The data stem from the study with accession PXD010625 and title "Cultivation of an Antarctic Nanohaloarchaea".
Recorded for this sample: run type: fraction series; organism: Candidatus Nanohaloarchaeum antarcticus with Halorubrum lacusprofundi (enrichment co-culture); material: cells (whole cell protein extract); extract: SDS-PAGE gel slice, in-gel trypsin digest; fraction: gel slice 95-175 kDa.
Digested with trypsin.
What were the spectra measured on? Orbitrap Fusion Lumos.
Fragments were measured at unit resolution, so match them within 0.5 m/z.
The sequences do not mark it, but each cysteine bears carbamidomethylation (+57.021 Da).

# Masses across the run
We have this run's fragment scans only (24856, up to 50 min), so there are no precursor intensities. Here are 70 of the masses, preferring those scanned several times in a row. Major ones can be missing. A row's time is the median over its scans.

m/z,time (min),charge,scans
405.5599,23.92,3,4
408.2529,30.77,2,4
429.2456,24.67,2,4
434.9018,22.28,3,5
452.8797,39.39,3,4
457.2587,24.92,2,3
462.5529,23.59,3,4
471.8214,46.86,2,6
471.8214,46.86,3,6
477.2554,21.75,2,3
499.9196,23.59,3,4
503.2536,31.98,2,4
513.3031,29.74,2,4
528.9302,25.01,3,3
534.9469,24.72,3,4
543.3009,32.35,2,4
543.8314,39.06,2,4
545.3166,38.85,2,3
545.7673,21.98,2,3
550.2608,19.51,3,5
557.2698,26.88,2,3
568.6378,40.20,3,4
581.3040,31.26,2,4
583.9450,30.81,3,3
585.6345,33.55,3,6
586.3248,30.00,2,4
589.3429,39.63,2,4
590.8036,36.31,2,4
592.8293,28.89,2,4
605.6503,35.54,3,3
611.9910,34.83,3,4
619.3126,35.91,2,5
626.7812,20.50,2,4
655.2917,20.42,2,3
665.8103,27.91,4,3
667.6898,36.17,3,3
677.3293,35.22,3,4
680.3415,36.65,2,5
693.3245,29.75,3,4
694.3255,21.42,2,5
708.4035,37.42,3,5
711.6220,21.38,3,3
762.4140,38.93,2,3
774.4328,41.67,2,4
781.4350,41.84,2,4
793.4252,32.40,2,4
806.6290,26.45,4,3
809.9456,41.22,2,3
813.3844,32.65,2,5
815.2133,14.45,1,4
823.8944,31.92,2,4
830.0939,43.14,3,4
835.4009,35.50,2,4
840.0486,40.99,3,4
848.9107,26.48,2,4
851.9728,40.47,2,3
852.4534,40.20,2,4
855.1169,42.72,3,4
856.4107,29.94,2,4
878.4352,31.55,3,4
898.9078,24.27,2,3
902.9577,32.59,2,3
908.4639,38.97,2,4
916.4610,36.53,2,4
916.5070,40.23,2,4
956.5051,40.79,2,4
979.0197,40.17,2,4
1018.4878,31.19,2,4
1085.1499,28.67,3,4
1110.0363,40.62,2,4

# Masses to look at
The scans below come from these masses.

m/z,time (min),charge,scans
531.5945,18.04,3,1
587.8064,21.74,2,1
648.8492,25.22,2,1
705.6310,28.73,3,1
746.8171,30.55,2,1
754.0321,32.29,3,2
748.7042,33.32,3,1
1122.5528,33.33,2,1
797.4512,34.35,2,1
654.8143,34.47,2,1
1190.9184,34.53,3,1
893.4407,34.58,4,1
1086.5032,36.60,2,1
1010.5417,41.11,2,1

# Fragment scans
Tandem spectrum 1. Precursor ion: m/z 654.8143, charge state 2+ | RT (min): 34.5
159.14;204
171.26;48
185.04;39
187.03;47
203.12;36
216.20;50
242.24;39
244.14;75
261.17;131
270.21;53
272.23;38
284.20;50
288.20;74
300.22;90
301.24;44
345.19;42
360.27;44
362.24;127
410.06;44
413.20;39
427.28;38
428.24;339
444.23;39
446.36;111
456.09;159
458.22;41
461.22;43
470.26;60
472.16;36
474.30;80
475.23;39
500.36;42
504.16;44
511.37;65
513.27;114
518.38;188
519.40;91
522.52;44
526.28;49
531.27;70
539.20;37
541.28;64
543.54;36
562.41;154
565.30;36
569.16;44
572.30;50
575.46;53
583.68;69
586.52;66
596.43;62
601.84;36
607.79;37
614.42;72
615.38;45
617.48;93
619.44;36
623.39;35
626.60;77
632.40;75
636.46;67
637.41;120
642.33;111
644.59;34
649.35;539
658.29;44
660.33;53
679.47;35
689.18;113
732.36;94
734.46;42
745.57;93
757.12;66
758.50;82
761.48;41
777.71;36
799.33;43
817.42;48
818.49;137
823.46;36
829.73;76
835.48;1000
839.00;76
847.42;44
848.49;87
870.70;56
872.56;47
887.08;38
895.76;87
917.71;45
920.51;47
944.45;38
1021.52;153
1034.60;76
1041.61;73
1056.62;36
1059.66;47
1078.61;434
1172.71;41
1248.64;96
Explained peaks:
mz,ion
261.17,y_2
362.24,y_3
562.41,y_5
649.35,y_6
835.48,y_7
1021.52,y_8
1078.61,y_9
288.20,b_3
474.30,b_4
660.33,b_5
244.14,y_2-NH3
345.19,y_3-NH3
817.42,y_7-H2O
818.49,y_7-NH3
270.21,b_3-H2O
456.09,b_4-H2O
642.33,b_5-H2O
203.12,a_2
446.36,a_4
159.14,imm. W
Proposed peptides:
  ETGWWSSITNK [99%]

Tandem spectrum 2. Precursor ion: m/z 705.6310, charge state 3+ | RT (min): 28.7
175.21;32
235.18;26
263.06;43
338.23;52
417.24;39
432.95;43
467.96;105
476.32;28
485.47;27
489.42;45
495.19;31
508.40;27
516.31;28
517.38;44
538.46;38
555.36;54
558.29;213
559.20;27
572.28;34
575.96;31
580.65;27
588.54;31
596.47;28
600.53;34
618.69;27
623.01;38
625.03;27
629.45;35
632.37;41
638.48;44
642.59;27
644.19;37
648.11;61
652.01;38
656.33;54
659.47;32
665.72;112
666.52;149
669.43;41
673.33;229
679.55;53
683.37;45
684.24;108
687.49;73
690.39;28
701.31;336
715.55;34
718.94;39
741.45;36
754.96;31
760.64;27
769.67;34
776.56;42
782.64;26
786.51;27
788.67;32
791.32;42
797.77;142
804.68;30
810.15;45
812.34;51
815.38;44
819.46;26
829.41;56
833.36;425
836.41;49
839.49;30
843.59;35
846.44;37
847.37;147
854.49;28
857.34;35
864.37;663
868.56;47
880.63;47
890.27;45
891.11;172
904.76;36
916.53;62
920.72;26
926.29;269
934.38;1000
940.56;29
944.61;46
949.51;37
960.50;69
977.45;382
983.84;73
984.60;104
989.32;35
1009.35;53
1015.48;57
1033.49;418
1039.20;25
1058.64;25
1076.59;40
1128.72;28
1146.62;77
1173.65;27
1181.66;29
Explained peaks: none made
Proposed peptides: not identified

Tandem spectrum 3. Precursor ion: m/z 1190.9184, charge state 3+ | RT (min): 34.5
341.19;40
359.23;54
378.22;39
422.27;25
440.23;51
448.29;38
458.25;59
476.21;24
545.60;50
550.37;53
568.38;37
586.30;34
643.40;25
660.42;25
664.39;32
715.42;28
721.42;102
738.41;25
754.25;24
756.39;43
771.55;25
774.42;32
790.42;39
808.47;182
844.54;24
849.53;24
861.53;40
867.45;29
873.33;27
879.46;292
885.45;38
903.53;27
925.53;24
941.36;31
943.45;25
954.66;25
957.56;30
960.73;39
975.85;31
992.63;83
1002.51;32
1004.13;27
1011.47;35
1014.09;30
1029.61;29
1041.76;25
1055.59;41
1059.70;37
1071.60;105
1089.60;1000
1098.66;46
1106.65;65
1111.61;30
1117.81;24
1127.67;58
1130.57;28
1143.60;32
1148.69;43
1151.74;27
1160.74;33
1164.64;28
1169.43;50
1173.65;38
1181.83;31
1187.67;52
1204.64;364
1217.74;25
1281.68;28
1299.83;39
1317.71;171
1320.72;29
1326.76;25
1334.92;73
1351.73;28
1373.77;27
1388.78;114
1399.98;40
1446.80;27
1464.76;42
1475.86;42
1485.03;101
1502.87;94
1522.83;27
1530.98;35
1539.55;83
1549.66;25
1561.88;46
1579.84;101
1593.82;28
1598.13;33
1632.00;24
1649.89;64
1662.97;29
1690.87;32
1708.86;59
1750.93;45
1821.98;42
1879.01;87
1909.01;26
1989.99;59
Explained peaks:
mz,ion
378.22,y_4
550.37,y_6
664.39,y_7
721.42,y_8
808.47,y_9
879.46,y_10
440.23,y_10++
992.63,y_11
1089.60,y_12
1204.64,y_13
1317.71,y_14
1388.78,y_15
1502.87,y_16
1649.89,y_17
1750.93,y_18
1821.98,y_19
1909.01,y_20
1334.92,y_28++
476.21,b_5
774.42,b_8
903.53,b_9
1662.97,b_17
1127.67,b_23++
790.42,y_9-H2O
861.53,y_10-H2O
1071.60,y_12-H2O
1187.67,y_13-NH3
1539.55,y_32-H2O++
359.23,b_4-H2O
458.25,b_5-H2O
586.30,b_6-H2O
643.40,b_7-H2O
1029.61,b_11-H2O
Proposed peptides:
  TSTSVQGLEGSDTLKGTSATFNALDPIASGNTASGSK [99%]

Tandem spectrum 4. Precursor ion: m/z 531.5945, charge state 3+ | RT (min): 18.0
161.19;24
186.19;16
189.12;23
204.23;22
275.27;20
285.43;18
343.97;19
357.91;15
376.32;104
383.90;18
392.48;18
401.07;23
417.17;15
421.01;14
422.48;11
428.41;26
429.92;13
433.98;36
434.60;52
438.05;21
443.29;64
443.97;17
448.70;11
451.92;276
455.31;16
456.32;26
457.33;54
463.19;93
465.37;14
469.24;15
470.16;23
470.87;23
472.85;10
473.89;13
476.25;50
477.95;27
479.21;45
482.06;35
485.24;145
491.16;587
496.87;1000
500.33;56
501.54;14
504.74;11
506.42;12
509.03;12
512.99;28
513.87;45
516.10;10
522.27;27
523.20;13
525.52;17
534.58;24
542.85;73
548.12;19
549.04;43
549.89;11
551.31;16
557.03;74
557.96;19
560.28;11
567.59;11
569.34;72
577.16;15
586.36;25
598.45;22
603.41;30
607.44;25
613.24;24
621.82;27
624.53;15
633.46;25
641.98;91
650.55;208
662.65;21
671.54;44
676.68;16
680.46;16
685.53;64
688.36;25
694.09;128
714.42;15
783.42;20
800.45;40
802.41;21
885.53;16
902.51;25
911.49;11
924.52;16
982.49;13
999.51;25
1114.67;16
Explained peaks: none made
Proposed peptides: no peptide assigned

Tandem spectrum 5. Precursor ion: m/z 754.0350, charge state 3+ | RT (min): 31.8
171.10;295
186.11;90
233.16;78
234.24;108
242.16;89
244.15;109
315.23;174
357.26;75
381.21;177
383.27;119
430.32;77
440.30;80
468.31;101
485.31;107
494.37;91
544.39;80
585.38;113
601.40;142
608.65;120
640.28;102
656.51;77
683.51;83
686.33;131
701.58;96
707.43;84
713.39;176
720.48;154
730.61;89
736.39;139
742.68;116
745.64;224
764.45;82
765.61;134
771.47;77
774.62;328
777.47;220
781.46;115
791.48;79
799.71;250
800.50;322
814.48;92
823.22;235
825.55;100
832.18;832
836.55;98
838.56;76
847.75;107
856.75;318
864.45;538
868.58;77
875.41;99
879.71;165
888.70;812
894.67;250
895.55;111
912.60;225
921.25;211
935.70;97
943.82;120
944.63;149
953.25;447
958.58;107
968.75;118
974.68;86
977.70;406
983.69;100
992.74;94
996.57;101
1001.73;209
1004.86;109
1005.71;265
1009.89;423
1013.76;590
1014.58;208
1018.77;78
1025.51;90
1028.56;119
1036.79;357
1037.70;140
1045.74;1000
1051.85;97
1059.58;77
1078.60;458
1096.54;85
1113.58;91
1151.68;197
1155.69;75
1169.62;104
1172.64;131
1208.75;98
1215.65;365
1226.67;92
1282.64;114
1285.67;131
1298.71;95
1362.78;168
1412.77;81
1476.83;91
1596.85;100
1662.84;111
Explained peaks:
mz,ion
234.24,y_2
381.21,y_3
494.37,y_4
720.48,y_6
777.47,y_7
864.45,y_8
977.70,y_9
1078.60,y_10
1215.65,y_11
608.65,y_11++
1362.78,y_12
1476.83,y_13
774.62,y_14++
1662.84,y_15
832.18,y_15++
888.70,y_16++
953.25,y_17++
1009.89,y_18++
1045.74,y_19++
171.10,b_2
242.16,b_3
485.31,b_5
713.39,b_7
357.26,b_7++
742.68,b_14++
1013.76,b_19++
765.61,y_14-H2O++
1036.79,y_19-H2O++
Proposed peptides:
  AVANEIDANFHTISGPEIM[+15.9949]SK [99%]

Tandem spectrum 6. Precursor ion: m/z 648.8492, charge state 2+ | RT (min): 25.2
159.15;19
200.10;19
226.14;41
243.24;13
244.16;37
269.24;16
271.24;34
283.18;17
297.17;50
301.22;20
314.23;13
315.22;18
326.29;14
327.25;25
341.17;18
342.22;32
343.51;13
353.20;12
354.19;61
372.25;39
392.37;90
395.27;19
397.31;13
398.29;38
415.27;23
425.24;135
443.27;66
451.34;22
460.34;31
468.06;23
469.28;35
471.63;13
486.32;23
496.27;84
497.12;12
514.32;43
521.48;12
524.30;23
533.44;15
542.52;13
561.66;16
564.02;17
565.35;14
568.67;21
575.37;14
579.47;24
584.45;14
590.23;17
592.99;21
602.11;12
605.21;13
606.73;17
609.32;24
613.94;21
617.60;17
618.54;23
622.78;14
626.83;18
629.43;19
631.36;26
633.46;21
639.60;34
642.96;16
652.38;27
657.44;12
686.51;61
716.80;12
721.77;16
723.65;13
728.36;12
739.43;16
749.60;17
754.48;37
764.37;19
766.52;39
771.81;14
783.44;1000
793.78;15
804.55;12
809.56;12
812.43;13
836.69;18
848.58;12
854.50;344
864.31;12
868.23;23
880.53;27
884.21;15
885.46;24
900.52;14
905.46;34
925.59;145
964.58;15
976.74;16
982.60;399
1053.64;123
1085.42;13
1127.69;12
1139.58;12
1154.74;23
Explained peaks:
mz,ion
460.34,y_4
686.51,y_6
783.44,y_7
392.37,y_7++
854.50,y_8
925.59,y_9
982.60,y_10
1053.64,y_11
1154.74,y_12
244.16,b_3
514.32,b_7
271.24,y_2-NH3
766.52,y_7-NH3
226.14,b_3-H2O
297.17,b_4-H2O
354.19,b_5-H2O
425.24,b_6-H2O
496.27,b_7-H2O
415.27,a_6
486.32,a_7
880.53,a_11
497.12,b_7-H2O isotope
Proposed peptides:
  AATAGAAPPEATIR [99%]

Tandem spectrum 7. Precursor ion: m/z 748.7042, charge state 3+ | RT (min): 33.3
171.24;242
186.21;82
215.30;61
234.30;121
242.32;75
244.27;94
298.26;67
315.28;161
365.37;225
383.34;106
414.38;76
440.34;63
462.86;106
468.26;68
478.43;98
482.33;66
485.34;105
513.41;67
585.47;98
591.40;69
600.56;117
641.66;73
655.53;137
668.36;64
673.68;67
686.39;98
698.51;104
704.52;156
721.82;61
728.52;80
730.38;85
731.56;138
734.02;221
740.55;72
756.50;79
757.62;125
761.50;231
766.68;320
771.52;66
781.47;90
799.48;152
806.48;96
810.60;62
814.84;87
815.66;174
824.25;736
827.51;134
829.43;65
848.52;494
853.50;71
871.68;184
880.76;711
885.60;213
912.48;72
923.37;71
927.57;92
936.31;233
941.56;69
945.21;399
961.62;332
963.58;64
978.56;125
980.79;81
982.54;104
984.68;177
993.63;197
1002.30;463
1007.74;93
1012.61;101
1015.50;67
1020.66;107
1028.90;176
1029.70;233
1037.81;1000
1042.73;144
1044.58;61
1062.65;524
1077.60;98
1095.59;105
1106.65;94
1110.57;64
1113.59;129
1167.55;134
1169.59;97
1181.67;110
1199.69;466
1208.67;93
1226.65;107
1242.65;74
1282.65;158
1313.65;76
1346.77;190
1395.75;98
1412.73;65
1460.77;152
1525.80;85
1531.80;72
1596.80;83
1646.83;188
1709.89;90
Against scan 5, this peptide measures about 15.99 Da lighter. Recurring here: that scan's b_2, b_3, b_5 and y_2. Shifted by that mass: that scan's y_3 to 365.37, y_4 to 478.43, y_6 to 704.52, y_7 to 761.50, y_8 to 848.52.
Explained peaks:
mz,ion
234.30,y_2
365.37,y_3
478.43,y_4
704.52,y_6
761.50,y_7
848.52,y_8
961.62,y_9
1062.65,y_10
1199.69,y_11
600.56,y_11++
1346.77,y_12
1460.77,y_13
1531.80,y_14
766.68,y_14++
1646.83,y_15
824.25,y_15++
880.76,y_16++
945.21,y_17++
1002.30,y_18++
1037.81,y_19++
171.24,b_2
242.32,b_3
485.34,b_5
1044.58,y_10-H2O
1181.67,y_11-H2O
591.40,y_11-H2O++
757.62,y_14-H2O++
871.68,y_16-H2O++
468.26,b_5-NH3
810.60,b_16-H2O++
756.50,a_8
Proposed peptides:
  AVANEIDANFHTISGPEIMSK [99%]

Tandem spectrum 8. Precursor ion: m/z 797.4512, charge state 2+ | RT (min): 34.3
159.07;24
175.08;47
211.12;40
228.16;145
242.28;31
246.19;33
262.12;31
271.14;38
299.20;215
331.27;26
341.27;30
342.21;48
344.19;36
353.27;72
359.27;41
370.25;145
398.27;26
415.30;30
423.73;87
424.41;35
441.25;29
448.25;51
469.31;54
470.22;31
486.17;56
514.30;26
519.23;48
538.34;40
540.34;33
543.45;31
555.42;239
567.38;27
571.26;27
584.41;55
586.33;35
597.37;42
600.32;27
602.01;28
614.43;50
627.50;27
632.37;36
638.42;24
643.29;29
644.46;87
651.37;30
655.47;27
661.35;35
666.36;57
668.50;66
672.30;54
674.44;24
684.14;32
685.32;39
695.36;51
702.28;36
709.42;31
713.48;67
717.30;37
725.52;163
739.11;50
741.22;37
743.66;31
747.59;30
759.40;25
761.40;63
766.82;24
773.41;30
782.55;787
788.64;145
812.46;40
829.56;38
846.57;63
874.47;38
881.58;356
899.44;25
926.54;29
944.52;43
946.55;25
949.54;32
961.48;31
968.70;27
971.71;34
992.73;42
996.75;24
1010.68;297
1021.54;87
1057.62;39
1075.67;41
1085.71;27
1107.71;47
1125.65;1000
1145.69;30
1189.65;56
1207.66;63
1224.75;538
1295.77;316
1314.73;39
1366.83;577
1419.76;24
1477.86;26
Explained peaks:
mz,ion
175.08,y_1
246.19,y_2
359.27,y_3
555.42,y_5
668.50,y_6
725.52,y_7
782.55,y_8
881.58,y_9
1010.68,y_10
1125.65,y_11
1224.75,y_12
1295.77,y_13
1366.83,y_14
228.16,b_2
299.20,b_3
370.25,b_4
469.31,b_5
584.41,b_6
713.48,b_7
812.46,b_8
926.54,b_10
1419.76,b_15
341.27,y_3-H2O
538.34,y_5-NH3
992.73,y_10-H2O
1107.71,y_11-H2O
1477.86,y_15-NH3
211.12,b_2-NH3
353.27,b_4-NH3
567.38,b_6-NH3
695.36,b_7-H2O
1021.54,b_11-H2O
271.14,a_3
685.32,a_7
788.64,p-H2O++
Proposed peptides:
  VQAAVDEVGGLPVIAR [99%]

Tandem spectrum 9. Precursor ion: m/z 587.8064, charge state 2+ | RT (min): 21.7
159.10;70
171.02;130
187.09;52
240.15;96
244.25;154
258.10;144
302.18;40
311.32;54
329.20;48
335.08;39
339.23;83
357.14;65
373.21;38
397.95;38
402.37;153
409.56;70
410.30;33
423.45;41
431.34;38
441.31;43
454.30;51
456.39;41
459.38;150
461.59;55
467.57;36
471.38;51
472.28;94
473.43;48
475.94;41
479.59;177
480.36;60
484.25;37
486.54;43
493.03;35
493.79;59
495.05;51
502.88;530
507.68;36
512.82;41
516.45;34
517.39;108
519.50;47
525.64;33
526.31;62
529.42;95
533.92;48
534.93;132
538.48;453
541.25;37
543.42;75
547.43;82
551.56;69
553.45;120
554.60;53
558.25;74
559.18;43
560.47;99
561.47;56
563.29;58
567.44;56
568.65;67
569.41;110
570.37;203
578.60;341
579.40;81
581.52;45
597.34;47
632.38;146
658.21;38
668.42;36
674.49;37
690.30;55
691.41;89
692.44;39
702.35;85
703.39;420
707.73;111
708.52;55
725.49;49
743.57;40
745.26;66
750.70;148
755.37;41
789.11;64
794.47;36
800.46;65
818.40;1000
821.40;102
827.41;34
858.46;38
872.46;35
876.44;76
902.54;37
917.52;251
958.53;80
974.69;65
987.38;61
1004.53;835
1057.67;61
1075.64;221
Explained peaks:
mz,ion
402.37,y_3
517.39,y_4
632.38,y_5
703.39,y_6
818.40,y_7
917.52,y_8
459.38,y_8++
1004.53,y_9
502.88,y_9++
1075.64,y_10
538.48,y_10++
171.02,b_2
258.10,b_3
472.28,b_5
543.42,b_6
872.46,b_9
800.46,y_7-H2O
529.42,y_10-H2O++
240.15,b_3-H2O
339.23,b_4-H2O
454.30,b_5-H2O
755.37,b_8-H2O
329.20,a_4
578.60,p-H2O++
Proposed peptides:
  VASVDADDVRK [99%]

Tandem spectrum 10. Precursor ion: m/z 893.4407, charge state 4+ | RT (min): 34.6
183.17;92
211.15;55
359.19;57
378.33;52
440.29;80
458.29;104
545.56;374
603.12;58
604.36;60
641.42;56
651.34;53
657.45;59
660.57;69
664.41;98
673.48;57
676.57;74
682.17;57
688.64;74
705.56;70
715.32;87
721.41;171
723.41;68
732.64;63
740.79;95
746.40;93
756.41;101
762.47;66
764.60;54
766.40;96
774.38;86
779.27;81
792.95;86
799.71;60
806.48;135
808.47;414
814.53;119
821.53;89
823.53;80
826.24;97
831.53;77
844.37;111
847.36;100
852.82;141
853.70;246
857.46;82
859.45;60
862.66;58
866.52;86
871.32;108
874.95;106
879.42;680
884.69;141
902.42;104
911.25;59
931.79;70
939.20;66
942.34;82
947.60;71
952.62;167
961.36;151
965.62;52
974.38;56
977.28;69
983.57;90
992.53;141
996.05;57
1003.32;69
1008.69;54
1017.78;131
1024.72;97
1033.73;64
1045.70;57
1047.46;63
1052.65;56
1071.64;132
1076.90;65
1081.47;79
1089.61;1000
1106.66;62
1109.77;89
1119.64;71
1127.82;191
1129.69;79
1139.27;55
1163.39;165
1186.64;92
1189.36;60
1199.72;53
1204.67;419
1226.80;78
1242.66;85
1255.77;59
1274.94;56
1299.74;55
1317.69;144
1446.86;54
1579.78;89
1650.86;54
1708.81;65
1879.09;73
Same neutral mass as scan 3, at another charge and at about the same time. Recurring here: scan 3's y_8, y_9, y_10, y_10++, y_11, y_12, y_13 and y_14.
Explained peaks:
mz,ion
378.33,y_4
664.41,y_7
721.41,y_8
808.47,y_9
879.42,y_10
440.29,y_10++
992.53,y_11
1089.61,y_12
545.56,y_12++
1204.67,y_13
1317.69,y_14
871.32,y_27+++
604.36,b_6
774.38,b_8
1047.46,b_11
961.36,b_20++
1127.82,b_23++
1071.64,y_12-H2O
1186.64,y_13-H2O
1299.74,y_14-H2O
1446.86,y_30-H2O++
359.19,b_4-H2O
458.29,b_5-H2O
756.41,b_8-H2O
866.52,b_18-H2O++
952.62,b_20-H2O++
746.40,a_8
Proposed peptides:
  TSTSVQGLEGSDTLKGTSATFNALDPIASGNTASGSK [99%]

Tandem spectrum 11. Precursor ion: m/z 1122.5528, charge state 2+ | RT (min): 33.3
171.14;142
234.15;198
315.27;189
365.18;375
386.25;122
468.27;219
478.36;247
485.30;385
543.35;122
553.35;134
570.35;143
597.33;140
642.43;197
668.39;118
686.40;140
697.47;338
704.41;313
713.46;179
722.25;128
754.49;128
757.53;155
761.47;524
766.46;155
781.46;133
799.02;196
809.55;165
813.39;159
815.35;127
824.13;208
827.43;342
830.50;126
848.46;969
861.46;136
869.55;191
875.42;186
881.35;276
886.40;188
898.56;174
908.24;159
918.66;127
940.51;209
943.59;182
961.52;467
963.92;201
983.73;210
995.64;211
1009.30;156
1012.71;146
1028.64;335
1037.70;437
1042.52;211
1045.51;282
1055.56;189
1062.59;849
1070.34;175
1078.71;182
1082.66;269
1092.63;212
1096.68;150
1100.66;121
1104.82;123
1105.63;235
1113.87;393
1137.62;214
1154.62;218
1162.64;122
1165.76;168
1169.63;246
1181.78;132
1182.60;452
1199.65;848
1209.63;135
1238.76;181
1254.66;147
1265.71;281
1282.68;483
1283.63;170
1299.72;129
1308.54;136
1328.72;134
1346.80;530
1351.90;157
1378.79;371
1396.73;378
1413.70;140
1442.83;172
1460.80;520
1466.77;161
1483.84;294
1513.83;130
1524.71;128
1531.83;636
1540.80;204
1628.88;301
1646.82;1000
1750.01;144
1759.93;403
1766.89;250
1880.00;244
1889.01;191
The same neutral mass as scan 7, at another charge and at about the same time. Shared peaks include scan 7's y_10, y_11, y_12, y_13, y_14, y_15, y_15++ and y_19++.
Explained peaks:
mz,ion
234.15,y_2
365.18,y_3
478.36,y_4
704.41,y_6
761.47,y_7
848.46,y_8
961.52,y_9
1062.59,y_10
1199.65,y_11
1346.80,y_12
1460.80,y_13
1531.83,y_14
1646.82,y_15
824.13,y_15++
1759.93,y_16
1889.01,y_17
1037.70,y_19++
171.14,b_2
485.30,b_5
713.46,b_7
898.56,b_9
1045.51,b_10
1182.60,b_11
1396.73,b_13
1483.84,b_14
1540.80,b_15
1766.89,b_17
1880.00,b_18
940.51,b_18++
686.40,y_6-H2O
830.50,y_8-H2O
1328.72,y_12-H2O
1513.83,y_14-H2O
468.27,b_5-NH3
766.46,b_8-H2O
881.35,b_9-NH3
1265.71,b_12-H2O
1378.79,b_13-H2O
1466.77,b_14-NH3
570.35,a_6
1154.62,a_11
1113.87,p-H2O++
Proposed peptides:
  AVANEIDANFHTISGPEIMSK [99%]

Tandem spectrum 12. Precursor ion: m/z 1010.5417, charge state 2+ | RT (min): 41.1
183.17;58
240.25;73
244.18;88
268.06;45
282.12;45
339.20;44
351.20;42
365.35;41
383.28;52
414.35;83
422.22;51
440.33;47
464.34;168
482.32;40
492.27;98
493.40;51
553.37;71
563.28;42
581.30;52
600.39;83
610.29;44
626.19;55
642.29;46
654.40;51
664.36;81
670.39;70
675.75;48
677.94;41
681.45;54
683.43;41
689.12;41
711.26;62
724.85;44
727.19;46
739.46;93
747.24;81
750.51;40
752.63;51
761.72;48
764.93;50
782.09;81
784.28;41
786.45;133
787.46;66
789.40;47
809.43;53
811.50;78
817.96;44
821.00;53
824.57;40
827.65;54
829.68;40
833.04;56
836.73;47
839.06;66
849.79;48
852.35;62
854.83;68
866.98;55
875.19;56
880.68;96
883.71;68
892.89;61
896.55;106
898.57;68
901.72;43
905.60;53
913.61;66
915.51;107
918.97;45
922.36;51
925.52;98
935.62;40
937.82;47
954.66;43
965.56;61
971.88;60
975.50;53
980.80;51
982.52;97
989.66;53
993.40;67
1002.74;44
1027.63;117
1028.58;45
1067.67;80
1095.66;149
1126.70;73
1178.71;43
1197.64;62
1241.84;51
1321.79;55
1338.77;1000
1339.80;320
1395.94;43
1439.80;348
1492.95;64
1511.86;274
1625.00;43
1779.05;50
Explained peaks:
mz,ion
244.18,y_2
414.35,y_4
600.39,y_6
786.45,y_7
1027.63,y_9
1126.70,y_10
1241.84,y_11
1338.77,y_12
1439.80,y_13
581.30,b_6
339.20,y_3-H2O
896.55,y_8-H2O
1321.79,y_12-NH3
747.24,y_14-H2O++
880.68,y_17-H2O++
282.12,b_3-H2O
492.27,b_5-H2O
563.28,b_6-H2O
664.36,b_7-H2O
975.50,b_10-H2O
482.32,a_5
553.37,a_6
654.40,a_7
965.56,a_10
787.46,y_7 isotope
1028.58,y_9 isotope
1339.80,y_12 isotope
Proposed peptides:
  EIGPIATPDVIQWADGLPK [99%]

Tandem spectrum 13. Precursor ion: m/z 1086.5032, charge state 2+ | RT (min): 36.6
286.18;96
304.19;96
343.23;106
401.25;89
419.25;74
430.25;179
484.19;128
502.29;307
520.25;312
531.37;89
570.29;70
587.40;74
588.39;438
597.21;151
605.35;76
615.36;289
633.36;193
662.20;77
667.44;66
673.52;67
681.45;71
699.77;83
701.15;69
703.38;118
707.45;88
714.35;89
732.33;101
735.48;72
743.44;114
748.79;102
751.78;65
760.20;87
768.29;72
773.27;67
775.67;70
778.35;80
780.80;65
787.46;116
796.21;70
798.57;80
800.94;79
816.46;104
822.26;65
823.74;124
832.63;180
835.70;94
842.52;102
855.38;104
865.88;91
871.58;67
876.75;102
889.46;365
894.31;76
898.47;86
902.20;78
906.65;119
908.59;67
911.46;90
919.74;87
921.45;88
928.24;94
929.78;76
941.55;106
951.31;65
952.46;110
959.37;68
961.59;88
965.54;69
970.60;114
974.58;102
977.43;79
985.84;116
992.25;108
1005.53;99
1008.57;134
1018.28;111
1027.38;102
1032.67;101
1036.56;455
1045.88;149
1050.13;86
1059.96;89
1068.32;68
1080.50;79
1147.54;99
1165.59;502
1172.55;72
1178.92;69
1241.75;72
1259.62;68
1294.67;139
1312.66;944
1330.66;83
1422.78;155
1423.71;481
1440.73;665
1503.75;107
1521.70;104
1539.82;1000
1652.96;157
Explained peaks:
mz,ion
343.23,y_3
430.25,y_4
531.37,y_5
588.39,y_6
703.38,y_7
889.46,y_9
1036.56,y_10
1165.59,y_11
1312.66,y_12
1440.73,y_13
1539.82,y_14
1652.96,y_15
304.19,b_3
419.25,b_4
520.25,b_5
633.36,b_6
732.33,b_7
570.29,y_6-H2O
871.58,y_9-H2O
1147.54,y_11-H2O
1294.67,y_12-H2O
1423.71,y_13-NH3
286.18,b_3-H2O
401.25,b_4-H2O
502.29,b_5-H2O
615.36,b_6-H2O
714.35,b_7-H2O
842.52,b_8-H2O
605.35,a_6
Proposed peptides:
  DTSDTIVQFEFGEDGTSPVK [99%]

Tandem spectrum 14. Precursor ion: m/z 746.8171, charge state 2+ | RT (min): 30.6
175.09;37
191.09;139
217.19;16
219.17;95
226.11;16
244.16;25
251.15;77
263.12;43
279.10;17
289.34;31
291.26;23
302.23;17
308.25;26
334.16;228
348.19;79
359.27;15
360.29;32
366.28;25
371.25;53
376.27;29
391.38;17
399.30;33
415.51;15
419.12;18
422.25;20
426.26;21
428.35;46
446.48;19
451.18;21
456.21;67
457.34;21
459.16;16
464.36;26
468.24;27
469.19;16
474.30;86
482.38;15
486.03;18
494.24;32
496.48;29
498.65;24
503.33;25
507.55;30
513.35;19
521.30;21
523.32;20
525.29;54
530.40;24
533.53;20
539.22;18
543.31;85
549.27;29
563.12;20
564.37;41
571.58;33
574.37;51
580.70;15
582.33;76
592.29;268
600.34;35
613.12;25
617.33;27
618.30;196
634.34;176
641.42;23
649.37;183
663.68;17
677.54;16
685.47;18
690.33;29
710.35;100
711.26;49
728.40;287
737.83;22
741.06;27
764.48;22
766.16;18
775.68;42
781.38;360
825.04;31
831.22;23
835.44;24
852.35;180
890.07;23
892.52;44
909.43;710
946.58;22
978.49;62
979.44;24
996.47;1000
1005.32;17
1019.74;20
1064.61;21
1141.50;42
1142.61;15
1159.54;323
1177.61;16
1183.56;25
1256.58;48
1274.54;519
Explained peaks:
mz,ion
175.09,y_1
289.34,y_2
360.29,y_3
474.30,y_4
634.34,y_5
781.38,y_6
852.35,y_7
909.43,y_8
996.47,y_9
1159.54,y_10
1274.54,y_11
219.17,b_2
334.16,b_3
641.42,b_6
456.21,y_4-H2O
617.33,y_5-NH3
835.44,y_7-NH3
978.49,y_9-H2O
1141.50,y_10-H2O
1256.58,y_11-H2O
191.09,a_2
737.83,p-H2O++
1142.61,y_10-H2O isotope
Proposed peptides:
  AFDYSGAFCNANR [99%]

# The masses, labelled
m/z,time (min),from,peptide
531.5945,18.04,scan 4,unknown
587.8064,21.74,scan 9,VASVDADDVRK
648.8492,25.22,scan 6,AATAGAAPPEATIR
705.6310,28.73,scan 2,unknown
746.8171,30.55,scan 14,AFDYSGAFCNANR
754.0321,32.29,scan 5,AVANEIDANFHTISGPEIM[+15.9949]SK
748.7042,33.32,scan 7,AVANEIDANFHTISGPEIMSK
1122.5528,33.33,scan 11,AVANEIDANFHTISGPEIMSK
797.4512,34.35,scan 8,VQAAVDEVGGLPVIAR
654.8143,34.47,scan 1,ETGWWSSITNK
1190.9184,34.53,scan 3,TSTSVQGLEGSDTLKGTSATFNALDPIASGNTASGSK
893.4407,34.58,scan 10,TSTSVQGLEGSDTLKGTSATFNALDPIASGNTASGSK
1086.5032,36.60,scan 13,DTSDTIVQFEFGEDGTSPVK
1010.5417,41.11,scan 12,EIGPIATPDVIQWADGLPK